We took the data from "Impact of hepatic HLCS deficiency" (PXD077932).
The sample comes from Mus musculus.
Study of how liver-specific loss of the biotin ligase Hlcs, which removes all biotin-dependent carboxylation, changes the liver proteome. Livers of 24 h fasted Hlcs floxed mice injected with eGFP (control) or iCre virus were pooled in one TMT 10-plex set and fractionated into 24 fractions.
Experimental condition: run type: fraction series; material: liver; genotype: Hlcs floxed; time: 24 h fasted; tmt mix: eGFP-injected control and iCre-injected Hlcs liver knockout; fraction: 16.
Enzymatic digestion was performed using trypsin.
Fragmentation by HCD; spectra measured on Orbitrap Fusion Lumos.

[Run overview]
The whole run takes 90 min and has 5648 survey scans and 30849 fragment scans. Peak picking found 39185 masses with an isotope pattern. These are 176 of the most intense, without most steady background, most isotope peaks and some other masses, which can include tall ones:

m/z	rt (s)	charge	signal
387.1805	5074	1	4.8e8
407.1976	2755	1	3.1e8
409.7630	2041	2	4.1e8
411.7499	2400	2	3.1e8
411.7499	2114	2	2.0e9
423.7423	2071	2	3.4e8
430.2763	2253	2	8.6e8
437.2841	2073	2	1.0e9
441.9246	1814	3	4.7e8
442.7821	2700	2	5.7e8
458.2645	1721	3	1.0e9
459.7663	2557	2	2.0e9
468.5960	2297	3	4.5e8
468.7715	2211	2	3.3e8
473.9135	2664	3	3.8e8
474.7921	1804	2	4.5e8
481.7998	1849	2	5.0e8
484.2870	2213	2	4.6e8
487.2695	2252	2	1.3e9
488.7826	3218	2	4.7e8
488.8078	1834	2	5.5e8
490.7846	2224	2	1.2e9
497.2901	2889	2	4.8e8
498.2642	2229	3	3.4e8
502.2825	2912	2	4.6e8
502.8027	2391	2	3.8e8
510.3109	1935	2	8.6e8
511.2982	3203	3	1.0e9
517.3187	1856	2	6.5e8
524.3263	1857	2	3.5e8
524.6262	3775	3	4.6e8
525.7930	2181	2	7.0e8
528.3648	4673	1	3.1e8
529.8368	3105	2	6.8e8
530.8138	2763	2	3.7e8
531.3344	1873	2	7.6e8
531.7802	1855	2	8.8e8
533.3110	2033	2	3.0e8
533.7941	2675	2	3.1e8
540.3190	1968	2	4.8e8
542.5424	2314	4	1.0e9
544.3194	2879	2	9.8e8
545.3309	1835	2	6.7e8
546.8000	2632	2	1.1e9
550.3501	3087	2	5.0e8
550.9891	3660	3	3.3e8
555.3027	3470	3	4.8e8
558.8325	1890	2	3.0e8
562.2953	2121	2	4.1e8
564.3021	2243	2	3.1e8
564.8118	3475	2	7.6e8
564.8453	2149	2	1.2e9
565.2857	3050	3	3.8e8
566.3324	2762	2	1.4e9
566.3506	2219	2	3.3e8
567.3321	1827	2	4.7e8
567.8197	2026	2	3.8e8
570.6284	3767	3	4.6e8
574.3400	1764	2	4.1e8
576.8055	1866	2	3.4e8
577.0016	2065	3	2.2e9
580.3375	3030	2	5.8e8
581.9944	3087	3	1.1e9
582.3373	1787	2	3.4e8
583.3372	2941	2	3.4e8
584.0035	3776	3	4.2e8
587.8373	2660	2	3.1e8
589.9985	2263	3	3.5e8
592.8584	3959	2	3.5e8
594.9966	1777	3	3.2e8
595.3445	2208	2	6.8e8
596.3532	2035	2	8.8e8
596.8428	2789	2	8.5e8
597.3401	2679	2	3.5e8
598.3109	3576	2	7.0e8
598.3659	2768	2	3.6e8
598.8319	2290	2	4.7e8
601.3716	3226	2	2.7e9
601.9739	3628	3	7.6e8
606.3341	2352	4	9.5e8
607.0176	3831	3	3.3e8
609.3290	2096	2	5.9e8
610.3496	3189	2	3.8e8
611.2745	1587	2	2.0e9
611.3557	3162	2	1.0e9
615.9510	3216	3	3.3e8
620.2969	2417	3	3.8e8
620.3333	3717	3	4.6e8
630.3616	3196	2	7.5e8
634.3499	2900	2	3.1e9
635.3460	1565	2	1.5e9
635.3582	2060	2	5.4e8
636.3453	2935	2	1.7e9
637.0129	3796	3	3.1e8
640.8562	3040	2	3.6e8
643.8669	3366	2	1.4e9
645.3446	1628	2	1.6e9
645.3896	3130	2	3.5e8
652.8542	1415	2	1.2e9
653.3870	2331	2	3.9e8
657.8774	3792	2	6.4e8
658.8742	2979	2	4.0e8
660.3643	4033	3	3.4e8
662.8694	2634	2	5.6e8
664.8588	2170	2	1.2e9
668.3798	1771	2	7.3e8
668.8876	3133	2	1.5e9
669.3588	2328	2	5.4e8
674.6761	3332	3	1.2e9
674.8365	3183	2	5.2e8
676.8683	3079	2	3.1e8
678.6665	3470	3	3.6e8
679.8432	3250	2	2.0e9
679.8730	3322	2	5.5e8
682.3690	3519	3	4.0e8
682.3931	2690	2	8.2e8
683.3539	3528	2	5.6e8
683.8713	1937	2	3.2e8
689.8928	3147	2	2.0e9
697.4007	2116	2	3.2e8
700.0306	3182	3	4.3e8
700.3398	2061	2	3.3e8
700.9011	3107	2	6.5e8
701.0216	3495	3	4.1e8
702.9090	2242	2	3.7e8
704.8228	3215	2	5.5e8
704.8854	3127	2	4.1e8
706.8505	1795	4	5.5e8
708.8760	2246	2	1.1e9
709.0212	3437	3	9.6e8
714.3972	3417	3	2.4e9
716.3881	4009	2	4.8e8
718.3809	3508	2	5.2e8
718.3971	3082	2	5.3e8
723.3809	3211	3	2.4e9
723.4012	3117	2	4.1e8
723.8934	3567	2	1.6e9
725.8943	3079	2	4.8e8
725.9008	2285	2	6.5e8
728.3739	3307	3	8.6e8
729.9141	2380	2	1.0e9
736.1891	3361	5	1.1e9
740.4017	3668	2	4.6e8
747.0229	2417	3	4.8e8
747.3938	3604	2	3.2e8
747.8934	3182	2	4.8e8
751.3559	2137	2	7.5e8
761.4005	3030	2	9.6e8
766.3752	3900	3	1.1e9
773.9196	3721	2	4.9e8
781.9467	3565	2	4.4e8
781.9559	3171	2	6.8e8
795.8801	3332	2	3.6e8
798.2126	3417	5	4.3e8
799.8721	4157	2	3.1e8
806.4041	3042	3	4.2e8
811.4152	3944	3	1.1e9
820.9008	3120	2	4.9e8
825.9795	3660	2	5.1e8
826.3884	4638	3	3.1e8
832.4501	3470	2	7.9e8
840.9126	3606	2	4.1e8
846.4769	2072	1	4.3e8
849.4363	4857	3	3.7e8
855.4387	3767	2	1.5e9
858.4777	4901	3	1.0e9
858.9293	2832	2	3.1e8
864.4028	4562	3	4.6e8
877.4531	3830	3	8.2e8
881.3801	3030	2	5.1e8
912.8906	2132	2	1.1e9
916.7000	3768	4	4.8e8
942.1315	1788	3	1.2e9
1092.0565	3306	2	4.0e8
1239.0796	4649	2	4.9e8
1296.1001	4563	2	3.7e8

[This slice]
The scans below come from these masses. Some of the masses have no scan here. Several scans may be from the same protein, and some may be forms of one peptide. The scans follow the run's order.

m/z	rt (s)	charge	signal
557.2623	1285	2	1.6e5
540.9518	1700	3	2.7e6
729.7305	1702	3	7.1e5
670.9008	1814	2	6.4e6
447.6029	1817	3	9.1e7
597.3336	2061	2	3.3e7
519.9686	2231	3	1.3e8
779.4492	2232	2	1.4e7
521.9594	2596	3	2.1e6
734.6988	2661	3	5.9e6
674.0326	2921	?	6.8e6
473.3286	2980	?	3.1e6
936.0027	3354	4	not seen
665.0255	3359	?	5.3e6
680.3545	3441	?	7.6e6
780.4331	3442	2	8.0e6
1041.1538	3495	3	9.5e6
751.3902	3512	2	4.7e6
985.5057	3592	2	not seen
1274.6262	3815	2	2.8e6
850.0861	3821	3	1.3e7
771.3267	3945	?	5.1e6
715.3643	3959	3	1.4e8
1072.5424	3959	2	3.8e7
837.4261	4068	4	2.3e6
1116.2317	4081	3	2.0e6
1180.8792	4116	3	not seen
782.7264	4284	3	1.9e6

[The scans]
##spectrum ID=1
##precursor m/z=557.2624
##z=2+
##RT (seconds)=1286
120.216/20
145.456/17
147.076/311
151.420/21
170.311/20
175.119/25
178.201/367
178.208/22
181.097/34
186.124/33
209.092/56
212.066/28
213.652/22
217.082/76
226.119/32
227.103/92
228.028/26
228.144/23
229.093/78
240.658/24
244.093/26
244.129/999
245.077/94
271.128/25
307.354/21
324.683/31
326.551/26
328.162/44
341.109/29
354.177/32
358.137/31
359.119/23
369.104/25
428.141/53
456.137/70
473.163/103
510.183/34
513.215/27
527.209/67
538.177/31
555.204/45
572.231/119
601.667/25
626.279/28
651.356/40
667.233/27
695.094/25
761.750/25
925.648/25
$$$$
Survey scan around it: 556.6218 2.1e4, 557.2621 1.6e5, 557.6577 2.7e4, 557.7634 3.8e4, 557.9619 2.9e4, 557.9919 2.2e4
Interpreted peaks: {"y1": 147.076, "a2": 217.082, "y2-H2O": 226.119, "y2-NH3": 227.103, "internal NN": 229.093, "internal EN": 244.093, "y2": 244.129, "b2": 245.077, "internal NNV": 328.162, "b3-H2O": 341.109, "y3-H2O": 354.177, "internal ENN": 358.137, "b3": 359.119, "b4-NH3": 456.137, "b4": 473.163, "b5-NH3": 555.204, "b5": 572.231}
Peptide call: DENNVVAQPQ (near certain)
Protein: Zinc-alpha-2-glycoprotein (Azgp1, Q64726)

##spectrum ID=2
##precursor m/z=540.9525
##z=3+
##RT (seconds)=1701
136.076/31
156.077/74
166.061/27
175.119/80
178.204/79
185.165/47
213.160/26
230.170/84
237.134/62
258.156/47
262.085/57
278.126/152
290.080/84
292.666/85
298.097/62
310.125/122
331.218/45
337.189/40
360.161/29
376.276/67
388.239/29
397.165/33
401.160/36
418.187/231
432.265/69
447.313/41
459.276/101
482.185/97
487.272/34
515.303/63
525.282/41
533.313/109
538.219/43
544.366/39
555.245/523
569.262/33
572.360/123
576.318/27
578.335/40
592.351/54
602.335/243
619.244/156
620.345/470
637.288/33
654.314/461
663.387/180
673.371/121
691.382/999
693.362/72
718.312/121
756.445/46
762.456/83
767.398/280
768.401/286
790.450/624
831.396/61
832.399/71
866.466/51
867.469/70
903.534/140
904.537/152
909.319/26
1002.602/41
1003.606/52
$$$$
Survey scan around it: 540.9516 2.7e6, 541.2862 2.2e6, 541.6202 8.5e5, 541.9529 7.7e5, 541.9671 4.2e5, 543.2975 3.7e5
Interpreted peaks: {"y1": 175.119, "internal VI-CO": 185.165, "internal VI": 213.160, "cleaved tag": 230.170, "internal VH": 237.134, "y2-CH4SO": 258.156, "y4-CH4SO²⁺": 278.126, "internal HC(cam)": 298.097, "y4²⁺": 310.125, "b1": 331.218, "internal VHC(cam)": 397.165, "y3-CH4SO": 418.187, "b2": 432.265, "y3": 482.185, "b3-H2O": 515.303, "b3": 533.313, "y4-CH4SO": 555.245, "a4": 592.351, "b4-H2O": 602.335, "y4": 619.244, "b4": 620.345, "y5-CH4SO": 654.314, "a5": 663.387, "b5-H2O": 673.371, "b5": 691.382, "y5": 718.312, "a6": 762.456, "y6-CH4SO": 767.398, "b6": 790.450, "y6": 831.396, "y7-CH4SO": 866.466, "b7": 903.534, "b7 M+1": 904.537, "b8": 1002.602}
Peptide call: (tmt)-TTTSAVIVHC(cam)M(ox)R (near certain)
Protein: Carboxylesterase 1F (Ces1f, Q91WU0)

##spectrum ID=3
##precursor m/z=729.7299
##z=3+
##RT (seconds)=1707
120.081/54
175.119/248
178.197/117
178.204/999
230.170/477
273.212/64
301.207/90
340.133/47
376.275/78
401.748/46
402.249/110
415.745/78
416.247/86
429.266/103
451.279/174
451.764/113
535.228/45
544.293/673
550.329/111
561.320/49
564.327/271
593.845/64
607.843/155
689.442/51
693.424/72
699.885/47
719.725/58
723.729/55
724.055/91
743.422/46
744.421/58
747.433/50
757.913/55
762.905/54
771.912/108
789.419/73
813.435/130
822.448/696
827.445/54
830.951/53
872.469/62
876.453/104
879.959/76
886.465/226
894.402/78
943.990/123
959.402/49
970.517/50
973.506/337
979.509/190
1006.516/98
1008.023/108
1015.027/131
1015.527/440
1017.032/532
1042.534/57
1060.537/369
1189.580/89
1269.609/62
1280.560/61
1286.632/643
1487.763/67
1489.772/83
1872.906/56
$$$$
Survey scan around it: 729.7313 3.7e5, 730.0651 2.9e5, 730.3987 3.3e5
Interpreted peaks: {"y1": 175.119, "cleaved tag": 230.170, "a1": 273.212, "b1": 301.207, "b2": 429.266, "b4²⁺": 451.279, "b3": 544.293, "b6²⁺": 564.327, "b7²⁺": 607.843, "b9²⁺": 699.885, "p-H2O³⁺": 723.729, "p-NH3³⁺": 724.055, "b11-H2O²⁺": 762.905, "b11²⁺": 771.912, "y7": 789.419, "b12-H2O²⁺": 813.435, "y8": 876.453, "y14²⁺": 879.959, "b13²⁺": 886.465, "y15²⁺": 943.990, "y9": 973.506, "y10-H2O": 1042.534, "y10": 1060.537, "y11": 1189.580, "y12-NH3": 1269.609, "y12": 1286.632}
Peptide call: (tmt)-AQDK(tmt)PESPSGSTQIQR (near certain)
Protein: Unconventional myosin-IXb (Myo9b, Q9QY06)

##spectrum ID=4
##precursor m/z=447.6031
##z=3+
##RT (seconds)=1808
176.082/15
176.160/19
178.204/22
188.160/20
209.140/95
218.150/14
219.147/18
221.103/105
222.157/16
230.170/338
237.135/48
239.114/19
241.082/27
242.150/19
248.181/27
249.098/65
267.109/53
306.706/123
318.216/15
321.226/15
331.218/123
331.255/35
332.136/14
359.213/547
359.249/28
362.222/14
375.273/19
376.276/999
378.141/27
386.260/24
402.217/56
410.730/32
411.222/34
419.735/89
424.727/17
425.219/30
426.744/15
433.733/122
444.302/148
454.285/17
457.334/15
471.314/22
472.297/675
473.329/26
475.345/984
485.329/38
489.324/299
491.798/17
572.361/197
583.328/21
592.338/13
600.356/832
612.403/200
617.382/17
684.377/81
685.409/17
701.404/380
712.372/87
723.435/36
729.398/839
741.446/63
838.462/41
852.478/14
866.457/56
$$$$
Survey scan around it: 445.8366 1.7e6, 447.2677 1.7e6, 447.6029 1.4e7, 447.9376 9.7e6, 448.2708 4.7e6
Interpreted peaks: {"internal HV-CO": 209.140, "cleaved tag": 230.170, "internal HV": 237.135, "internal EH-CO": 239.114, "internal IQ": 242.150, "internal EH-H2O": 249.098, "internal EH": 267.109, "y3²⁺": 306.706, "a1": 331.218, "b1": 359.213, "y1-NH3": 359.249, "y4-H2O²⁺": 362.222, "y1": 376.276, "b5-H2O²⁺": 424.727, "b5-NH3²⁺": 425.219, "y5-NH3²⁺": 426.744, "b5²⁺": 433.733, "a2": 444.302, "b2-H2O": 454.285, "y2-H2O": 457.334, "b2": 472.297, "y2": 475.345, "y6²⁺": 491.798, "a3": 572.361, "b3-NH3": 583.328, "b3": 600.356, "y3": 612.403, "a4": 701.404, "b4-NH3": 712.372, "y4-H2O": 723.435, "b4": 729.398, "y4": 741.446, "a5": 838.462, "y5-NH3": 852.478, "b5": 866.457}
Peptide call: (tmt)-EIQEHVK(tmt) (very likely); alternatively (tmt)-ELQEHVK(tmt) (long shot)
The sequence fits with Ile and with Leu.
Protein: Acyl-coenzyme A synthetase ACSM3, mitochondrial (Acsm3, Q3UNX5) (or a close relative)

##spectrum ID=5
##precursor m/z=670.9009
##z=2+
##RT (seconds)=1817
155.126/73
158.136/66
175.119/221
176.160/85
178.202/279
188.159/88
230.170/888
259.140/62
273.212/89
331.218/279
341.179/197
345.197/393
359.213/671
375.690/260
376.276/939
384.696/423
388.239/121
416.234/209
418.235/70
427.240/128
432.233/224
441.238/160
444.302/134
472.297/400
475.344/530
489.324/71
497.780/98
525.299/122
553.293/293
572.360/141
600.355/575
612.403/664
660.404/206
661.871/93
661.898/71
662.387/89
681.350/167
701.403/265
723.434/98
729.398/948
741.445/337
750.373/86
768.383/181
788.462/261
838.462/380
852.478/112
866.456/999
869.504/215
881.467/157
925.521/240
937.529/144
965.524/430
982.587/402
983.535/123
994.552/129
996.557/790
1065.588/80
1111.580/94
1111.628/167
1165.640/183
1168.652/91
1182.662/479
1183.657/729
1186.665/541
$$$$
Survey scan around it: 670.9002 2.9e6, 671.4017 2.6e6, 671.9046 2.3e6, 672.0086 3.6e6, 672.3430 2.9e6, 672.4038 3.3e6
The same neutral mass as scan 4, in a different charge state and at about the same time. Shared peaks include that scan's b2, b3, b4, b5, y1, y2, y3 and y4.
Interpreted peaks: {"cleaved tag": 230.170, "a1": 331.218, "b1": 359.213, "y1": 376.276, "a2": 444.302, "b2": 472.297, "y2": 475.344, "a3": 572.360, "b3": 600.355, "y3": 612.403, "p-H2O²⁺": 661.898, "p-NH3²⁺": 662.387, "a4": 701.403, "y4-H2O": 723.434, "b4": 729.398, "y4": 741.445, "a5": 838.462, "y5-NH3": 852.478, "b5": 866.456, "y5": 869.504, "a6": 937.529, "b6": 965.524, "y6": 982.587}
Peptide call: (tmt)-EIQEHVK(tmt) (very likely); alternatively (tmt)-ELQEHVK(tmt) (long shot)
The sequence fits with Ile and with Leu.
Protein: Acyl-coenzyme A synthetase ACSM3, mitochondrial (Acsm3, Q3UNX5) (or a close relative)
Probable co-eluting peptide: (tmt)-DAHQSLLATR, 2+, precursor 670.88. Ions: y1 175.119, b2 416.234, b3 553.293, y6 660.404, b4 681.350, b5 768.383, y7 788.462, b6 881.467, y8 925.521, b7 994.552, y9 996.557, b8 1065.588

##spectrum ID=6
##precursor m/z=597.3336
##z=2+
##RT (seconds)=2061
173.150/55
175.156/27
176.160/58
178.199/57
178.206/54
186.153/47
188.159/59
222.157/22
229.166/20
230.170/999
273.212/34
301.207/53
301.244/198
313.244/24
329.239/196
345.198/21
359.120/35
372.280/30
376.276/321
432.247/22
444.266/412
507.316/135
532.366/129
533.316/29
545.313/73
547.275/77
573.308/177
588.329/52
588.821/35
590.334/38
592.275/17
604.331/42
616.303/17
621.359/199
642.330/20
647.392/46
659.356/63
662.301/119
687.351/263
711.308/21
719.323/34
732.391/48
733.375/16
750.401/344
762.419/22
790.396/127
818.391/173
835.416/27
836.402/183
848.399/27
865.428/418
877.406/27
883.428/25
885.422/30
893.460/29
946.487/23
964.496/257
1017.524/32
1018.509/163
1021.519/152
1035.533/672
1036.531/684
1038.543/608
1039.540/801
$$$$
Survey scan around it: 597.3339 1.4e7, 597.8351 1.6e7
Interpreted peaks: {"cleaved tag": 230.170, "a1": 273.212, "b1": 301.207, "y1": 376.276, "b2": 432.247, "y3": 532.366, "b3": 547.275, "p-H2O²⁺": 588.329, "p-NH3²⁺": 588.821, "y4": 647.392, "b4": 662.301, "b5": 719.323, "y5": 762.419, "a6": 790.396, "b6": 818.391, "y6": 893.460}
Peptide call: (tmt)-AMDDGVK(tmt) (very likely)
Protein: Sorting nexin-9 (Snx9, Q91VH2)

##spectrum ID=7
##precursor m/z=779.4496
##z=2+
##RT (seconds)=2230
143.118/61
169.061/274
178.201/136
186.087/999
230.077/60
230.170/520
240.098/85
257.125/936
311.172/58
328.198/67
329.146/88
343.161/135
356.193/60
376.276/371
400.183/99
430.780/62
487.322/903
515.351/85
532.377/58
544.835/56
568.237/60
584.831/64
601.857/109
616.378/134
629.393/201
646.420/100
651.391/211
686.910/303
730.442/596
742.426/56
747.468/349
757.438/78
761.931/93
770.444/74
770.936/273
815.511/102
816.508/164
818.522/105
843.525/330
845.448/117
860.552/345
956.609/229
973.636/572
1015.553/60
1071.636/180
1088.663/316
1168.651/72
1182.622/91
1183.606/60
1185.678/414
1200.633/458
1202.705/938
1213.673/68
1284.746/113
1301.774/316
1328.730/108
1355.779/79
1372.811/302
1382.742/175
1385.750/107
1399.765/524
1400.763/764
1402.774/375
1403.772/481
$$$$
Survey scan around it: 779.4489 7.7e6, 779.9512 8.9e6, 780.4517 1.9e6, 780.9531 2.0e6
Interpreted peaks: {"b2-NH3": 169.061, "b2": 186.087, "internal ND": 230.077, "cleaved tag": 230.170, "b3-NH3": 240.098, "b3": 257.125, "a4": 328.198, "internal VND": 329.146, "internal NDL": 343.161, "b4": 356.193, "y1": 376.276, "internal AVND": 400.183, "y6²⁺": 487.322, "y2-NH3": 515.351, "y2": 532.377, "y7²⁺": 544.835, "b6-NH3": 568.237, "y8²⁺": 601.857, "y3-NH3": 629.393, "y3": 646.420, "y9²⁺": 651.391, "y10²⁺": 686.910, "y4-NH3": 730.442, "y11-NH3²⁺": 742.426, "y4": 747.468, "p-H2O²⁺": 770.444, "p-NH3²⁺": 770.936, "y5-NH3": 843.525, "y5": 860.552, "y6-NH3": 956.609, "y6": 973.636, "y7-NH3": 1071.636, "y7": 1088.663, "b11": 1182.622, "y8-NH3": 1185.678, "y8": 1202.705, "y9-NH3": 1284.746, "y9": 1301.774, "y10-NH3": 1355.779, "y10": 1372.811}
Peptide call: GQAVNDLITNRK(tmt) (near certain)
Protein: Carboxylesterase 1F (Ces1f, Q91WU0)

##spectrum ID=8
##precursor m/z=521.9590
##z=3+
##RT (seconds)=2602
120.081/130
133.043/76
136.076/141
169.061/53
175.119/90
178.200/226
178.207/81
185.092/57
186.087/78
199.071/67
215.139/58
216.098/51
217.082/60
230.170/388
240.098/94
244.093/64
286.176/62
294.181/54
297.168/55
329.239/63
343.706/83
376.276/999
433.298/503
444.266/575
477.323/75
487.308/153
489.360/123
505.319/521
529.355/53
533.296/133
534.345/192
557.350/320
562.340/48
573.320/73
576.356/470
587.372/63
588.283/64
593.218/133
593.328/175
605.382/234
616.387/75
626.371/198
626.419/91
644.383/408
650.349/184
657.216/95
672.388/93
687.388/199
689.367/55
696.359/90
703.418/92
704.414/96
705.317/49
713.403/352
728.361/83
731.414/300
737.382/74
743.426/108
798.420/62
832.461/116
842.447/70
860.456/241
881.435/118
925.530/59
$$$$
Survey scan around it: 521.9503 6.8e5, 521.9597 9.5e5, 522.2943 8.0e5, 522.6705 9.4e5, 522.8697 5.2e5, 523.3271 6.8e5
Interpreted peaks: {"internal SE-H2O": 199.071, "internal SE": 217.082, "cleaved tag": 230.170, "b1": 329.239, "y4-H2O²⁺": 343.706, "y1": 376.276, "b2": 444.266, "y2-H2O": 487.308, "y2": 505.319, "a3": 529.355, "b3": 557.350, "y3": 576.356, "a4": 616.387, "b4-H2O": 626.371, "b4": 644.383, "y4-NH3": 687.388, "a5": 703.418, "y4": 704.414, "b5-H2O": 713.403, "b5": 731.414, "a6": 832.461, "b6-H2O": 842.447, "b6": 860.456}
Peptide call: (tmt)-VDLSSEQAEK(tmt) (near certain)
Protein: Protein FAM98B (Fam98b, Q80VD1)

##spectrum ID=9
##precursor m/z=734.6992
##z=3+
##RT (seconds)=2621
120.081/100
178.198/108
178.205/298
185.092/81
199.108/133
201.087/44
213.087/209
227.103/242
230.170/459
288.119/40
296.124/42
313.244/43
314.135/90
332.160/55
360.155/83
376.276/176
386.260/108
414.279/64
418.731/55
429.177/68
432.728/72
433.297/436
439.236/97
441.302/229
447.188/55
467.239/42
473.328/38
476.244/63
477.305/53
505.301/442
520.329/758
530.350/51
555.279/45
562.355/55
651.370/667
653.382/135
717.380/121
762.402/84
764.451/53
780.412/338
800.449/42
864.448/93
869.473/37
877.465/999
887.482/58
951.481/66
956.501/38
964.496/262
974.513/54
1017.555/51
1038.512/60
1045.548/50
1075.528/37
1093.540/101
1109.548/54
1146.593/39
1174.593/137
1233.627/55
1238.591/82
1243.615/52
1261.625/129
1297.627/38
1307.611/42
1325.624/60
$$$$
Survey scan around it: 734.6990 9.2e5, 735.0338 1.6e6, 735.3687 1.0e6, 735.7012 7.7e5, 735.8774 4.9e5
Interpreted peaks: {"imm. F": 120.081, "internal SP": 185.092, "internal PE-CO": 199.108, "internal AE": 201.087, "internal PD": 213.087, "internal PE": 227.103, "cleaved tag": 230.170, "internal SAE": 288.119, "internal ESP-H2O": 296.124, "internal ESP": 314.135, "internal PDF": 360.155, "y1": 376.276, "b5²⁺": 432.728, "y2": 433.297, "y6²⁺": 439.236, "b2-CH4SO": 441.302, "internal PDFS": 447.188, "b6-H2O²⁺": 467.239, "b6²⁺": 476.244, "a2": 477.305, "b2": 505.301, "y3": 520.329, "b8²⁺": 555.279, "y4": 651.370, "b4-CH4SO": 653.382, "b4": 717.380, "y5-H2O": 762.402, "y5": 780.412, "b5-CH4SO": 800.449, "b5": 864.448, "y6": 877.465, "b6-CH4SO": 887.482, "b6": 951.481, "y7": 964.496, "b7-CH4SO": 974.513, "b7": 1038.512, "b8-CH4SO": 1045.548, "y8-H2O": 1075.528, "y8": 1093.540, "b8": 1109.548, "b9-CH4SO": 1174.593, "b9": 1238.591, "b10-CH4SO": 1261.625, "a10": 1297.627, "b10-H2O": 1307.611, "b10": 1325.624}
Peptide call: M(ox)K(tmt)PDFSSAESPEMSGK(tmt) (near certain)
Protein: Dehydrogenase/reductase SDR family member 1 (Dhrs1, Q99L04)

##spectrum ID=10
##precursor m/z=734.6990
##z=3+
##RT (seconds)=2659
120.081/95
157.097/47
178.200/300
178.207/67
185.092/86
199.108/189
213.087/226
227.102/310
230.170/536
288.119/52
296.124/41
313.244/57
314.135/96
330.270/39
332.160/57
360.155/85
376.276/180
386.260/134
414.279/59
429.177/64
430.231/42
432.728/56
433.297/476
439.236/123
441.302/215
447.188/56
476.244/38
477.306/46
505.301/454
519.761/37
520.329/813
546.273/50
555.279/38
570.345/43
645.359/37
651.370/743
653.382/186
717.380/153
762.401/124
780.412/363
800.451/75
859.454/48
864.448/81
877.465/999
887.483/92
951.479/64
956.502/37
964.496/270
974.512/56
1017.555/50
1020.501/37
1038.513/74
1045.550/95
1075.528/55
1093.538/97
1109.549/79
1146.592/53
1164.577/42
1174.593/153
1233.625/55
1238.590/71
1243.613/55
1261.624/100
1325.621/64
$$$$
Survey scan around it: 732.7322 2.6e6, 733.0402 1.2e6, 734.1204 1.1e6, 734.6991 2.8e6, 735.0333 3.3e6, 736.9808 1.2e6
Same precursor as scan 9. The peaks in common include that scan's y2, y3, y4, y5, y6, y6²⁺, y7 and y8.
Interpreted peaks: {"imm. F": 120.081, "internal SP-CO": 157.097, "internal SP": 185.092, "internal PE-CO": 199.108, "internal PD": 213.087, "internal PE": 227.102, "cleaved tag": 230.170, "internal SAE": 288.119, "internal ESP-H2O": 296.124, "internal ESP": 314.135, "internal PDF": 360.155, "y1": 376.276, "y6-H2O²⁺": 430.231, "b5²⁺": 432.728, "y2": 433.297, "y6²⁺": 439.236, "b2-CH4SO": 441.302, "internal PDFS": 447.188, "b6²⁺": 476.244, "a2": 477.306, "b2": 505.301, "b7²⁺": 519.761, "y3": 520.329, "b8-H2O²⁺": 546.273, "b8²⁺": 555.279, "internal K(tmt)PD": 570.345, "y4": 651.370, "b4-CH4SO": 653.382, "b4": 717.380, "y5-H2O": 762.401, "y5": 780.412, "b5-CH4SO": 800.451, "y6-H2O": 859.454, "b5": 864.448, "y6": 877.465, "b6-CH4SO": 887.483, "b6": 951.479, "y7": 964.496, "b7-CH4SO": 974.512, "b7-H2O": 1020.501, "b7": 1038.513, "b8-CH4SO": 1045.550, "y8-H2O": 1075.528, "y8": 1093.538, "b8": 1109.549, "y9": 1164.577, "b9-CH4SO": 1174.593, "b9": 1238.590, "b10-CH4SO": 1261.624, "b10": 1325.621}
Peptide call: M(ox)K(tmt)PDFSSAESPEMSGK(tmt) (near certain)
Protein: Dehydrogenase/reductase SDR family member 1 (Dhrs1, Q99L04)

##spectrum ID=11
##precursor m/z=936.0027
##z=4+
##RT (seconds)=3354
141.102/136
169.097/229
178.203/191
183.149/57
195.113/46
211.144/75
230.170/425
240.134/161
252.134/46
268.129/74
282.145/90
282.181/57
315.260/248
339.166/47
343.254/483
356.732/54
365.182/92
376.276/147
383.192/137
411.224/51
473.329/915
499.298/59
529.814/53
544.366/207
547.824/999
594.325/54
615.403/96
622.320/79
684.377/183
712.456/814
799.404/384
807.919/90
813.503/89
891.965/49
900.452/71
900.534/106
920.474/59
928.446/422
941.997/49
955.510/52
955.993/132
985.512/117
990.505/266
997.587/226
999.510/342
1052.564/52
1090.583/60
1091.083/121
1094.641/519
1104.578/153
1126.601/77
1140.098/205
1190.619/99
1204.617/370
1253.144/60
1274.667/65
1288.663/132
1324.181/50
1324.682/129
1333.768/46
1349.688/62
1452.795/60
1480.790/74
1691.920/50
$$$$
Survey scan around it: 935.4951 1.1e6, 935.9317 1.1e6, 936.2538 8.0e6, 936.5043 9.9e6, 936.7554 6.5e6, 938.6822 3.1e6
Interpreted peaks: {"internal PA-CO": 141.102, "internal PA": 169.097, "internal PL-CO": 183.149, "internal PP": 195.113, "internal PL": 211.144, "cleaved tag": 230.170, "internal APA": 240.134, "internal PPS": 282.145, "internal PLA": 282.181, "a1": 315.260, "b1": 343.254, "y5²⁺": 356.732, "y1": 376.276, "internal PPST": 383.192, "internal PLAE": 411.224, "y2": 473.329, "y8²⁺": 499.298, "y3": 544.366, "y9²⁺": 547.824, "y4": 615.403, "b4": 684.377, "y5": 712.456, "b5": 799.404, "b13²⁺": 807.919, "y6": 813.503, "b15²⁺": 891.965, "a6": 900.452, "y7": 900.534, "b16²⁺": 920.474, "b6": 928.446, "b17²⁺": 955.993, "b18-H2O²⁺": 990.505, "y8": 997.587, "b18²⁺": 999.510, "y22-NH3²⁺": 1091.083, "y9": 1094.641, "b20²⁺": 1104.578, "b21²⁺": 1140.098, "b22²⁺": 1204.617, "b23²⁺": 1253.144, "b24²⁺": 1288.663, "b25²⁺": 1324.181, "b25²⁺ M+1": 1324.682, "y12": 1333.768, "b10": 1349.688}
Peptide call: (tmt)-LPEDDEPPARPPAPAGASPLAEPAAPPSTPAAPK(tmt) (near certain)
Protein: Reticulon-4 (Rtn4, Q99P72)

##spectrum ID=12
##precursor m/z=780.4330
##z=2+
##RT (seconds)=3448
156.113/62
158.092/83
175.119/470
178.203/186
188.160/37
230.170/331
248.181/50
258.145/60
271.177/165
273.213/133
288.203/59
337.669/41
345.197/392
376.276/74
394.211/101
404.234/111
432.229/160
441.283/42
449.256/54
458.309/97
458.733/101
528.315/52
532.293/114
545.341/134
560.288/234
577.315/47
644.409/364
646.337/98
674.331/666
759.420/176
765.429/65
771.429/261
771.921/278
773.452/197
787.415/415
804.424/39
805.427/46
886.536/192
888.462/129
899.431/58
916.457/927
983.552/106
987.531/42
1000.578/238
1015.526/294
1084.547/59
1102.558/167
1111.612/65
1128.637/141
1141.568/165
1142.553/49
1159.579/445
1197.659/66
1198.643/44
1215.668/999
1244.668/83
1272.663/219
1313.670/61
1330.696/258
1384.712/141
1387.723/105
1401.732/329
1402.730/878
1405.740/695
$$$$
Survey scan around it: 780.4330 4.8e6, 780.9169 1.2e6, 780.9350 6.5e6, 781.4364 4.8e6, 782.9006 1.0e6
Interpreted peaks: {"y1-NH3": 158.092, "y1": 175.119, "cleaved tag": 230.170, "internal SGL": 258.145, "y2-NH3": 271.177, "y2": 288.203, "b1": 345.197, "a2": 404.234, "b2": 432.229, "y4-NH3": 441.283, "y4": 458.309, "y5-NH3": 528.315, "a3": 532.293, "y5": 545.341, "b3": 560.288, "y6": 644.409, "a4": 646.337, "b4": 674.331, "a5": 759.420, "p-H2O²⁺": 771.429, "p-NH3²⁺": 771.921, "y7": 773.452, "b5": 787.415, "y8": 886.536, "a6": 888.462, "b6-NH3": 899.431, "b6": 916.457, "y9-NH3": 983.552, "a7": 987.531, "y9": 1000.578, "b7": 1015.526, "b8-H2O": 1084.547, "b8": 1102.558, "y10-NH3": 1111.612, "y10": 1128.637, "b9-H2O": 1141.568, "b9-NH3": 1142.553, "b9": 1159.579, "y11-H2O": 1197.659, "y11-NH3": 1198.643, "y11": 1215.668, "a10": 1244.668, "b10": 1272.663}
Peptide call: (tmt)-DSQNLEVSGLLR (near certain)
Protein: Peroxisomal membrane protein 2 (Pxmp2, Q5D073)

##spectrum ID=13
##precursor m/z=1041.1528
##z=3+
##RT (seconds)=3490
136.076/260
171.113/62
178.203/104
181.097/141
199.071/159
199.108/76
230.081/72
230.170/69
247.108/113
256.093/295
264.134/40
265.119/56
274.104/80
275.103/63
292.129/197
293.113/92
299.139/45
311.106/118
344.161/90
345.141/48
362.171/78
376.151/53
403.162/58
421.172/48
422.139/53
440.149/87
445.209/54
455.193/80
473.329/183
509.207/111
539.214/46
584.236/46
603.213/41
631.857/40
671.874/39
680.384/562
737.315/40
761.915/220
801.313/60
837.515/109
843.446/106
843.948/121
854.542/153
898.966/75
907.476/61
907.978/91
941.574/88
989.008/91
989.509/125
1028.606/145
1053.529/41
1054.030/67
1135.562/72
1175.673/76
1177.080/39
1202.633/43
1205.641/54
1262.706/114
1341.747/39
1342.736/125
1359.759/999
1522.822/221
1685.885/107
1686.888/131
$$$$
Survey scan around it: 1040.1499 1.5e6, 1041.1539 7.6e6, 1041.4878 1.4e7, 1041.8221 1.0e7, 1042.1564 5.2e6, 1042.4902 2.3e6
Interpreted peaks: {"imm. Y": 136.076, "internal PT-CO": 171.113, "internal PT-H2O": 181.097, "b2-H2O": 199.071, "internal PT": 199.108, "cleaved tag": 230.170, "internal TY-H2O": 247.108, "b3-H2O": 256.093, "internal YQ-CO": 264.134, "internal TY": 265.119, "b3": 274.104, "internal YE-H2O": 275.103, "internal YQ": 292.129, "internal YE": 293.113, "internal YM(ox)": 311.106, "internal PTY-H2O": 344.161, "b4": 345.141, "internal PTY": 362.171, "internal EYQ-H2O": 403.162, "internal EYQ": 421.172, "internal M(ox)YE-H2O": 422.139, "internal M(ox)YE": 440.149, "internal YQY": 455.193, "y2": 473.329, "internal PTYM(ox)": 509.207, "internal YEYQ": 584.236, "internal YM(ox)YE": 603.213, "y9²⁺": 631.857, "y10-NH3²⁺": 671.874, "y10²⁺": 680.384, "y11²⁺": 761.915, "internal PTYM(ox)YE": 801.313, "y5-NH3": 837.515, "y12²⁺": 843.446, "y12²⁺ M+1": 843.948, "y5": 854.542, "y13-NH3²⁺": 898.966, "y13²⁺": 907.476, "y13²⁺ M+1": 907.978, "y6": 941.574, "y14²⁺": 989.008, "y14²⁺ M+1": 989.509, "y7": 1028.606, "y15²⁺": 1053.529, "y15²⁺ M+1": 1054.030, "y8": 1175.673, "y9": 1262.706, "y10-H2O": 1341.747, "y10-NH3": 1342.736, "y10": 1359.759, "y11": 1522.822, "y12": 1685.885, "y12 M+1": 1686.888}
Peptide call: DTGAPTYM(ox)YEYQYYPSFSSPQRPK(tmt) (very likely)
Protein: Carboxylesterase 1F (Ces1f, Q91WU0)

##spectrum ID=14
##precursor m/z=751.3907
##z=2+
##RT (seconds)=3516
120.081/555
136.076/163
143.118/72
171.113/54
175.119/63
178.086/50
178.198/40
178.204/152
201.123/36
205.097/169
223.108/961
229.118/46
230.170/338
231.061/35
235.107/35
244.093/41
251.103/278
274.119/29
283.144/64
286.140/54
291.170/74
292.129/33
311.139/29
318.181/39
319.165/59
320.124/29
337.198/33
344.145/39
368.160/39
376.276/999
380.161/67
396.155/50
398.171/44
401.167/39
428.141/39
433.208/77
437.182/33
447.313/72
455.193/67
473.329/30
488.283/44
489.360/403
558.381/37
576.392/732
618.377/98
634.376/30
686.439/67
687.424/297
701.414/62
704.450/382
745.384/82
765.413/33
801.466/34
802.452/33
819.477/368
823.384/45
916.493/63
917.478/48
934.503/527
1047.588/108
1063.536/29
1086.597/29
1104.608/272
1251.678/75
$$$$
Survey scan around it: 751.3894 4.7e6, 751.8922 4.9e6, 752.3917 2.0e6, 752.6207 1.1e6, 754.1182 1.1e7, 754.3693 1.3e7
Interpreted peaks: {"imm. F": 120.081, "imm. Y": 136.076, "internal GL-CO": 143.118, "internal GL": 171.113, "internal SI": 201.123, "internal FG": 205.097, "a2": 223.108, "internal LD": 229.118, "cleaved tag": 230.170, "internal DD": 231.061, "internal DQ": 244.093, "b2": 251.103, "internal YF-CO": 283.144, "internal GLD": 286.140, "internal YF": 311.139, "internal FGL": 318.181, "internal LDD": 344.145, "internal YFG": 368.160, "y1": 376.276, "b3-H2O": 380.161, "b3": 398.171, "internal GLDD": 401.167, "internal FGLD": 433.208, "b4-H2O": 437.182, "b4": 455.193, "y2": 489.360, "y3-H2O": 558.381, "y3": 576.392, "y4-H2O": 686.439, "y4-NH3": 687.424, "y4": 704.450, "y5-H2O": 801.466, "y5-NH3": 802.452, "y5": 819.477, "y6-H2O": 916.493, "y6-NH3": 917.478, "y6": 934.503, "y7": 1047.588, "y8-H2O": 1086.597, "y8": 1104.608, "y9": 1251.678}
Peptide call: SYFGLDDQSIK(tmt) (near certain)
Protein: Interferon gamma inducible protein 47 (Ifi47, Q99M59)

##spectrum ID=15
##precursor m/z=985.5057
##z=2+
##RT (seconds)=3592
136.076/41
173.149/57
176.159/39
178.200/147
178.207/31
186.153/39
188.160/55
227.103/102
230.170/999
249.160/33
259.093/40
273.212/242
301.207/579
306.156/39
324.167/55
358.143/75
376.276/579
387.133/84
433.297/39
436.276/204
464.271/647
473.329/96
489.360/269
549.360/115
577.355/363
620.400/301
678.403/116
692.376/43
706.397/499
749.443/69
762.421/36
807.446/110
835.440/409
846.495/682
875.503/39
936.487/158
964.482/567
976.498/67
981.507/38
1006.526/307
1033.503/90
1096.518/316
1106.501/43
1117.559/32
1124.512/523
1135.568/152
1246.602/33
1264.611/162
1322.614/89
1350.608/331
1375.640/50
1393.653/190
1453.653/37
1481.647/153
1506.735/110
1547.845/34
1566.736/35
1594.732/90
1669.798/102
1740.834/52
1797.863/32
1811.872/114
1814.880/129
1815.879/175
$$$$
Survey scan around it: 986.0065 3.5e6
Interpreted peaks: {"imm. Y": 136.076, "internal PE": 227.103, "cleaved tag": 230.170, "internal EE": 259.093, "a1": 273.212, "b1": 301.207, "internal PEM": 358.143, "y1": 376.276, "internal EC(cam)P": 387.133, "a2": 436.276, "b2": 464.271, "y2": 489.360, "a3": 549.360, "b3": 577.355, "y3": 620.400, "a4": 678.403, "b4": 706.397, "y4": 749.443, "a5": 807.446, "b5": 835.440, "y5": 846.495, "a6": 936.487, "b6": 964.482, "p-H2O²⁺": 976.498, "y6": 1006.526, "a7": 1096.518, "b7-H2O": 1106.501, "y7-H2O": 1117.559, "b7": 1124.512, "y7": 1135.568, "y8-H2O": 1246.602, "y8": 1264.611, "a9": 1322.614, "b9": 1350.608, "y9-H2O": 1375.640, "y9": 1393.653, "a10": 1453.653, "b10": 1481.647, "y10": 1506.735, "a11": 1566.736, "b11": 1594.732, "y11": 1669.798}
Peptide call: (tmt)-AYLEEEC(cam)PEMLK(tmt) (near certain)
Protein: Zinc-alpha-2-glycoprotein (Azgp1, Q64726)

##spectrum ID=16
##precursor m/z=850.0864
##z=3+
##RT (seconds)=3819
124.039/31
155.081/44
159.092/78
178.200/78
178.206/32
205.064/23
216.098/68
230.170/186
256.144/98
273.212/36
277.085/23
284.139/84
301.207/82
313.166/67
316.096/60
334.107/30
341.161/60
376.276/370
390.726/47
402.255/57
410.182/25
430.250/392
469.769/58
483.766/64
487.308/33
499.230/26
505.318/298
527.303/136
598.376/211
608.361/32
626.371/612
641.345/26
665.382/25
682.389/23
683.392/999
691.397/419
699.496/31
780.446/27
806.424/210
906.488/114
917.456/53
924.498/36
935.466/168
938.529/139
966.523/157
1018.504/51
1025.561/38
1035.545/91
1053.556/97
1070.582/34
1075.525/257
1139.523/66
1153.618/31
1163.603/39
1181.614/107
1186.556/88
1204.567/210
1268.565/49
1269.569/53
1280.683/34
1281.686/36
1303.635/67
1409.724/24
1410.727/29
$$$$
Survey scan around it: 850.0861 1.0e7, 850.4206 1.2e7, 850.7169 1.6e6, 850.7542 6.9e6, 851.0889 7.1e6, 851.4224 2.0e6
Interpreted peaks: {"internal GP": 155.081, "imm. W": 159.092, "internal GM(ox)": 205.064, "internal SQ": 216.098, "cleaved tag": 230.170, "internal PW-CO": 256.144, "a1": 273.212, "internal M(ox)E": 277.085, "internal PW": 284.139, "b1": 301.207, "internal EGM(ox)-H2O": 316.096, "internal EGM(ox)": 334.107, "internal GPW": 341.161, "y1": 376.276, "a2": 402.255, "b2": 430.250, "y2-H2O": 487.308, "internal PWSQ": 499.230, "y2": 505.318, "b3": 527.303, "a4": 598.376, "b4-H2O": 608.361, "b4": 626.371, "b5-H2O": 665.382, "b5": 683.392, "y3": 691.397, "b6": 780.446, "y4": 806.424, "y5-H2O": 917.456, "y5": 935.466, "a7": 938.529, "b7": 966.523, "y6-CH4SO": 1018.504, "a8": 1025.561, "b8-H2O": 1035.545, "b8": 1053.556, "y7-CH4SO": 1075.525, "y7": 1139.523, "a9": 1153.618, "b9-H2O": 1163.603, "b9": 1181.614, "y8-CH4SO": 1204.567, "y8": 1268.565, "y8 M+1": 1269.569, "b10": 1280.683, "b10 M+1": 1281.686, "y9-CH4SO": 1303.635, "b11": 1409.724, "b11 M+1": 1410.727}
Peptide call: (tmt)-AEPVGPWSQVEGM(ox)EDWEK(tmt) (near certain)
Protein: Zinc-alpha-2-glycoprotein (Azgp1, Q64726)

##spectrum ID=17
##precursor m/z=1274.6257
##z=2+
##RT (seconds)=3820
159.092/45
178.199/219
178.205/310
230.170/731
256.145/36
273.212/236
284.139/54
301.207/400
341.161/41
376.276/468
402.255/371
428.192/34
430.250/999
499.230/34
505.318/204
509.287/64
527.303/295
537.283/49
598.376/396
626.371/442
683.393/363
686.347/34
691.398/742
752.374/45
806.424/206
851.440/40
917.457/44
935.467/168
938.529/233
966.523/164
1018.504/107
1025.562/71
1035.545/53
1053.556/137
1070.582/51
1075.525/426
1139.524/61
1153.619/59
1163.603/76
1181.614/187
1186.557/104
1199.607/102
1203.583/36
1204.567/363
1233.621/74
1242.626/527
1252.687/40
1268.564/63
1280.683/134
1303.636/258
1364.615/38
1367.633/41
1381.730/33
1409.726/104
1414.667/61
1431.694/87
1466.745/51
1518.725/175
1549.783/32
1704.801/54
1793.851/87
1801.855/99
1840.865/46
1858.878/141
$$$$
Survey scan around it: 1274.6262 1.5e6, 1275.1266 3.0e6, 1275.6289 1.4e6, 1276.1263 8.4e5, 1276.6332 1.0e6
The same neutral mass as scan 16, at another charge and at about the same time. Recurring here: scan 16's b11, y1, y2, y3, y4, y5, y7 and y8.
Interpreted peaks: {"imm. W": 159.092, "cleaved tag": 230.170, "internal PW-CO": 256.145, "a1": 273.212, "internal PW": 284.139, "b1": 301.207, "internal GPW": 341.161, "y1": 376.276, "a2": 402.255, "internal GPWS": 428.192, "b2": 430.250, "internal PWSQ": 499.230, "y2": 505.318, "b3-H2O": 509.287, "b3": 527.303, "internal PVGPW": 537.283, "a4": 598.376, "b4": 626.371, "b5": 683.393, "y3": 691.398, "y4": 806.424, "y5-H2O": 917.457, "y5": 935.467, "a7": 938.529, "b7": 966.523, "y6-CH4SO": 1018.504, "a8": 1025.562, "b8-H2O": 1035.545, "b8": 1053.556, "y7-CH4SO": 1075.525, "y7": 1139.524, "a9": 1153.619, "b9-H2O": 1163.603, "b9": 1181.614, "y8-CH4SO": 1204.567, "p-CH4SO²⁺": 1242.626, "a10": 1252.687, "y8": 1268.564, "b10": 1280.683, "y9-CH4SO": 1303.636, "y9": 1367.633, "a11": 1381.730, "b11": 1409.726, "y10-CH4SO": 1431.694, "b12": 1466.745, "y11-CH4SO": 1518.725, "b13-CH4SO": 1549.783, "y12-CH4SO": 1704.801, "b15-CH4SO": 1793.851, "y13-CH4SO": 1801.855, "y14-CH4SO": 1858.878}
Peptide call: (tmt)-AEPVGPWSQVEGM(ox)EDWEK(tmt) (near certain)
Protein: Zinc-alpha-2-glycoprotein (Azgp1, Q64726)

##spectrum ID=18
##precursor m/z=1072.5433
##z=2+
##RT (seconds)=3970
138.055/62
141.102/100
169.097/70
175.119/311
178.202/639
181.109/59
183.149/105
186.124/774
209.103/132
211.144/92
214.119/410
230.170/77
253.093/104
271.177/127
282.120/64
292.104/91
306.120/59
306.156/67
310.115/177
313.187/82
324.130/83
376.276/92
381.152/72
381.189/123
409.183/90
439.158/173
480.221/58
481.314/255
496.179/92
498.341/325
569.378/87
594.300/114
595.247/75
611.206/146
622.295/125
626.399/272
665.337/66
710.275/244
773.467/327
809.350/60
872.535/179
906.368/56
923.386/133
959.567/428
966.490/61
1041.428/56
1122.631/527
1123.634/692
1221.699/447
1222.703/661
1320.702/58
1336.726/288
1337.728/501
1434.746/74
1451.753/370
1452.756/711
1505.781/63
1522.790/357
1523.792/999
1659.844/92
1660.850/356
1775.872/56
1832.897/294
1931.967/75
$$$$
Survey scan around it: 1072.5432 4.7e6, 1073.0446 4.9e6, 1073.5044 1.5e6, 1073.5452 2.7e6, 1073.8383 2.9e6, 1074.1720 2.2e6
Interpreted peaks: {"internal AP-CO": 141.102, "internal AP": 169.097, "y1": 175.119, "internal HA-CO": 181.109, "internal PI-CO": 183.149, "a2": 186.124, "internal HA": 209.103, "internal PI": 211.144, "b2": 214.119, "internal DH": 253.093, "y2-NH3": 271.177, "internal GDH": 310.115, "b3": 313.187, "internal DHA": 324.130, "internal GDHA": 381.152, "internal VGDH": 409.183, "internal DHAD": 439.158, "y4-NH3": 481.314, "y4": 498.341, "y5": 569.378, "a6": 594.300, "b6": 622.295, "y6": 626.399, "y7": 773.467, "y8": 872.535, "b9": 923.386, "y9": 959.567, "y10": 1122.631, "y10 M+1": 1123.634, "y11": 1221.699, "y11 M+1": 1222.703, "y12": 1336.726, "y13": 1451.753, "y14": 1522.790, "y15": 1659.844}
Peptide call: NVVGDHADDVYSVFGAPILR (near certain)
Protein: Carboxylesterase 1F (Ces1f, Q91WU0)

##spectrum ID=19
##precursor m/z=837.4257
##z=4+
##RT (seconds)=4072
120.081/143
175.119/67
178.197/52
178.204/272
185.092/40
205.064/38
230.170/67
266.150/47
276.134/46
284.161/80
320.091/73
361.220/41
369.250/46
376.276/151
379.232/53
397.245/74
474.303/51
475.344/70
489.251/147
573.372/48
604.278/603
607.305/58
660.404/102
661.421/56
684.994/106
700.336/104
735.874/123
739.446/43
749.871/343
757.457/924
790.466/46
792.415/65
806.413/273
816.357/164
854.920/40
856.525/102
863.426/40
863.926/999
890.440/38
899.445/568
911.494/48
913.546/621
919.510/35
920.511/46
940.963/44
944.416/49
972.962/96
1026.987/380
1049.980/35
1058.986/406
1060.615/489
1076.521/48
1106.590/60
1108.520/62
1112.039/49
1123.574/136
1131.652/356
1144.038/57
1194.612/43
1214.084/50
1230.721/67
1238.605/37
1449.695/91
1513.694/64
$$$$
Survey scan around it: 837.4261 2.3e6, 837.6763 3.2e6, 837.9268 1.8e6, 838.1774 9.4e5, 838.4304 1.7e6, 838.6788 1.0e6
Interpreted peaks: {"imm. F": 120.081, "y1": 175.119, "internal PS": 185.092, "internal M(ox)G": 205.064, "cleaved tag": 230.170, "internal VPS-H2O": 266.150, "internal AFG": 276.134, "internal VPS": 284.161, "internal M(ox)GD": 320.091, "y3": 361.220, "y7²⁺": 379.232, "internal PSVI": 397.245, "y4": 474.303, "b3": 489.251, "y5": 573.372, "b4": 604.278, "b9²⁺": 607.305, "y6": 660.404, "b11²⁺": 700.336, "y7-H2O": 739.446, "b12²⁺": 749.871, "y7": 757.457, "b13²⁺": 806.413, "b6": 816.357, "b14-H2O²⁺": 854.920, "y8": 856.525, "b14²⁺": 863.926, "b15-H2O²⁺": 890.440, "b15²⁺": 899.445, "y9": 913.546, "b7": 944.416, "b16²⁺": 972.962, "b18-H2O²⁺": 1049.980, "b18²⁺": 1058.986, "y10": 1060.615, "b19²⁺": 1108.520, "y11": 1131.652, "b20²⁺": 1144.038, "y12": 1230.721}
Peptide call: (tmt)-GSDDPDQIREGVLDAM(ox)GDVAFGVPSVIVSR (near certain)
Protein: Carboxylesterase 1F (Ces1f, Q91WU0)

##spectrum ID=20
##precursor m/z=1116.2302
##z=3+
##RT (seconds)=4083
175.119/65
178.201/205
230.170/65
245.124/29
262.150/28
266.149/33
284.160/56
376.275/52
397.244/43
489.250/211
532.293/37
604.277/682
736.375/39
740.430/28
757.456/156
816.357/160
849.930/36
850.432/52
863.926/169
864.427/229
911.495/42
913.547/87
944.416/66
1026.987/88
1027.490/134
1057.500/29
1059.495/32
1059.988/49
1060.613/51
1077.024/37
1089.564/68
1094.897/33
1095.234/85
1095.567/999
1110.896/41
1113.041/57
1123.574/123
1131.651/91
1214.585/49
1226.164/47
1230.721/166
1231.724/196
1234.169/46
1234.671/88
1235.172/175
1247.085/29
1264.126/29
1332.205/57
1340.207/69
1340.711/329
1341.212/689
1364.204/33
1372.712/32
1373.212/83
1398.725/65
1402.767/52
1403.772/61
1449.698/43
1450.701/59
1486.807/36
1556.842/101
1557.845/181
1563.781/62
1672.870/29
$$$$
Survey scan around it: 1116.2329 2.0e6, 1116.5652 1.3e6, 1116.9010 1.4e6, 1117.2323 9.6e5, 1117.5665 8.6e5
Same neutral mass as scan 19, at another charge and at about the same time. Recurring here: scan 19's b7, b14²⁺, y1, y7, y9, y10, y11 and y12.
Interpreted peaks: {"y1": 175.119, "cleaved tag": 230.170, "y2-NH3": 245.124, "y2": 262.150, "internal VPS-H2O": 266.149, "internal VPS": 284.160, "internal PSVI": 397.244, "b3": 489.250, "b4": 604.277, "y7-NH3": 740.430, "y7": 757.456, "b6": 816.357, "b14²⁺": 863.926, "b14²⁺ M+1": 864.427, "y9": 913.547, "b7": 944.416, "b8": 1057.500, "y10": 1060.613, "p-CH4SO³⁺": 1094.897, "p-CH4SO³⁺ M+1": 1095.234, "y11": 1131.651, "y12": 1230.721, "y12 M+1": 1231.724, "y14": 1402.767, "y14 M+1": 1403.772, "y16-CH4SO": 1556.842, "y16-CH4SO M+1": 1557.845}
Peptide call: (tmt)-GSDDPDQIREGVLDAM(ox)GDVAFGVPSVIVSR (very likely)
Protein: Carboxylesterase 1F (Ces1f, Q91WU0)

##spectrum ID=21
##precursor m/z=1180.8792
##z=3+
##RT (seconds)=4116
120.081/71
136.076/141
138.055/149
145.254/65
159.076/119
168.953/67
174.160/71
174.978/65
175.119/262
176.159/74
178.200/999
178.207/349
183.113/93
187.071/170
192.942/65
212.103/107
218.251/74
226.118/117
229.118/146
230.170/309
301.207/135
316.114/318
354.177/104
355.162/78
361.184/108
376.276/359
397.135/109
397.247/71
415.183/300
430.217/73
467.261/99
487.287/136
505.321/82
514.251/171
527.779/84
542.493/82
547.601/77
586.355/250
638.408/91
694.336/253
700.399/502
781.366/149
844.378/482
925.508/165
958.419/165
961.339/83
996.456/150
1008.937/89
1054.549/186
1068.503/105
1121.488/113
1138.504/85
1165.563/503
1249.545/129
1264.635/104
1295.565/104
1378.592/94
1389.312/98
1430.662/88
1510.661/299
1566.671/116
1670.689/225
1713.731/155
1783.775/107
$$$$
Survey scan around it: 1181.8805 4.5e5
Interpreted peaks: {"imm. F": 120.081, "imm. Y": 136.076, "y1": 175.119, "cleaved tag": 230.170, "b1": 301.207, "internal EGE": 316.114, "internal PQE": 355.162, "y3": 361.184, "b2": 487.287, "b3": 586.355, "b4": 700.399, "y7": 844.378, "b6": 925.508, "y8": 958.419, "b7": 1054.549, "y9": 1121.488, "y10": 1249.545, "y11": 1378.592, "y13": 1566.671, "y14": 1713.731}
Peptide call: (tmt)-AWVNPQEGC(cam)EVDLVFSTEQYNPEQEGER picked at isotope +1 (near certain)
Protein: Cystatin LXN-type domain-containing protein (Rarres1, Q8BVL6)

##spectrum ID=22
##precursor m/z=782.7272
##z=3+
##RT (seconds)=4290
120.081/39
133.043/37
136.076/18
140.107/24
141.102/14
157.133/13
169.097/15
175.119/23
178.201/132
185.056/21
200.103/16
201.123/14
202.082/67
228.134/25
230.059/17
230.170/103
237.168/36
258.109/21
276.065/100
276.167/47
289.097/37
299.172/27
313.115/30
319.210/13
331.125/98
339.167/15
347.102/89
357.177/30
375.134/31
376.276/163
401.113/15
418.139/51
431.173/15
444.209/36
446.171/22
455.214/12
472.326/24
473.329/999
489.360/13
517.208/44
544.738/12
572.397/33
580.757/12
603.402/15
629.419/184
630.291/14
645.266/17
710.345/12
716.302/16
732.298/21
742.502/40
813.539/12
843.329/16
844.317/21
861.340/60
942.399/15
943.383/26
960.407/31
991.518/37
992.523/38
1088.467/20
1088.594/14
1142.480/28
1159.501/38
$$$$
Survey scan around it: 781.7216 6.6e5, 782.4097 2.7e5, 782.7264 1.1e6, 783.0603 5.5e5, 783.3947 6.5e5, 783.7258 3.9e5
Interpreted peaks: {"imm. C(cam)": 133.043, "b2-NH3": 185.056, "internal QA": 200.103, "b2": 202.082, "internal VQ": 228.134, "cleaved tag": 230.170, "y2²⁺": 237.168, "internal QE": 258.109, "internal C(cam)D": 276.065, "internal C(cam)Q": 289.097, "internal VQA": 299.172, "b3-H2O": 313.115, "b3": 331.125, "internal QEV-H2O": 339.167, "internal C(cam)DA": 347.102, "internal QEV": 357.177, "internal VC(cam)D": 375.134, "y1": 376.276, "internal C(cam)QE": 418.139, "b4": 444.209, "internal AVC(cam)D": 446.171, "y2": 473.329, "internal C(cam)QEV": 517.208, "y3": 572.397, "y4": 629.419, "b6": 732.298, "y5": 742.502, "y6": 813.539, "b7-H2O": 843.329, "b7-NH3": 844.317, "b7": 861.340, "b8-H2O": 942.399, "b8-NH3": 943.383, "b8": 960.407, "b9": 1088.467, "y8": 1088.594, "b10-NH3": 1142.480, "b10": 1159.501}
Peptide call: NSEIC(cam)QEVQAVC(cam)DALGVPK(tmt) (near certain)
Protein: Protein FAM98B (Fam98b, Q80VD1)

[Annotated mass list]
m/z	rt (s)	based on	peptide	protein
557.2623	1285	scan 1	DENNVVAQPQ	Azgp1
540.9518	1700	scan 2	(tmt)-TTTSAVIVHC(cam)M(ox)R	Ces1f
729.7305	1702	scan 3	(tmt)-AQDK(tmt)PESPSGSTQIQR	Myo9b
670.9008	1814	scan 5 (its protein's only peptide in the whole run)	(tmt)-EIQEHVK(tmt)	Acsm3 (or a close relative) (rests on one peptide)
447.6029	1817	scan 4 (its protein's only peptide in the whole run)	(tmt)-EIQEHVK(tmt)	Acsm3 (or a close relative) (rests on one peptide)
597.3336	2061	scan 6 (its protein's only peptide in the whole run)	(tmt)-AMDDGVK(tmt)	Snx9 (rests on one peptide)
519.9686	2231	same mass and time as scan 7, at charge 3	GQAVNDLITNRK(tmt)	Ces1f
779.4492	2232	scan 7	GQAVNDLITNRK(tmt)	Ces1f
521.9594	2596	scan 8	(tmt)-VDLSSEQAEK(tmt)	Fam98b
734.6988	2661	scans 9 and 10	M(ox)K(tmt)PDFSSAESPEMSGK(tmt)	Dhrs1
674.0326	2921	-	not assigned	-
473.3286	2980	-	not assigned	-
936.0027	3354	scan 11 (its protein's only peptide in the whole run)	(tmt)-LPEDDEPPARPPAPAGASPLAEPAAPPSTPAAPK(tmt)	Rtn4 (rests on one peptide)
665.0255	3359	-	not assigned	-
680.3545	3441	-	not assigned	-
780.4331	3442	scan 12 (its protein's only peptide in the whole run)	(tmt)-DSQNLEVSGLLR	Pxmp2 (rests on one peptide)
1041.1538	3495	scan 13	DTGAPTYM(ox)YEYQYYPSFSSPQRPK(tmt)	Ces1f
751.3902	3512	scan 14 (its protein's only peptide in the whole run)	SYFGLDDQSIK(tmt)	Ifi47 (rests on one peptide)
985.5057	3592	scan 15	(tmt)-AYLEEEC(cam)PEMLK(tmt)	Azgp1
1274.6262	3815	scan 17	(tmt)-AEPVGPWSQVEGM(ox)EDWEK(tmt)	Azgp1
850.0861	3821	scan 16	(tmt)-AEPVGPWSQVEGM(ox)EDWEK(tmt)	Azgp1
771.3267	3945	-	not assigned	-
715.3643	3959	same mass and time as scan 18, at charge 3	NVVGDHADDVYSVFGAPILR	Ces1f
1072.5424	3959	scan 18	NVVGDHADDVYSVFGAPILR	Ces1f
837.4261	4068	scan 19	(tmt)-GSDDPDQIREGVLDAM(ox)GDVAFGVPSVIVSR	Ces1f
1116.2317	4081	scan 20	(tmt)-GSDDPDQIREGVLDAM(ox)GDVAFGVPSVIVSR	Ces1f
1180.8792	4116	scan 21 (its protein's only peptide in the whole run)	(tmt)-AWVNPQEGC(cam)EVDLVFSTEQYNPEQEGER picked at isotope +1	Rarres1 (rests on one peptide)
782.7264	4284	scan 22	NSEIC(cam)QEVQAVC(cam)DALGVPK(tmt)	Fam98b

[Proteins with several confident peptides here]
- Scans 1, 15, 16 and 17: 3 peptides of Zinc-alpha-2-glycoprotein (Azgp1, Q64726). These scans cover residues 63-80, 175-186 and 298-307 of its 307 residues.
- Scans 2, 7, 13, 18, 19 and 20: 5 peptides of Carboxylesterase 1F (Ces1f, Q91WU0). These scans cover residues 94-105, 275-286, 404-433 and 437-480 of its 561 residues.
- Scans 8 and 22: 2 peptides of Protein FAM98B (Fam98b, Q80VD1). These scans cover residues 143-161 and 197-206 of its 429 residues.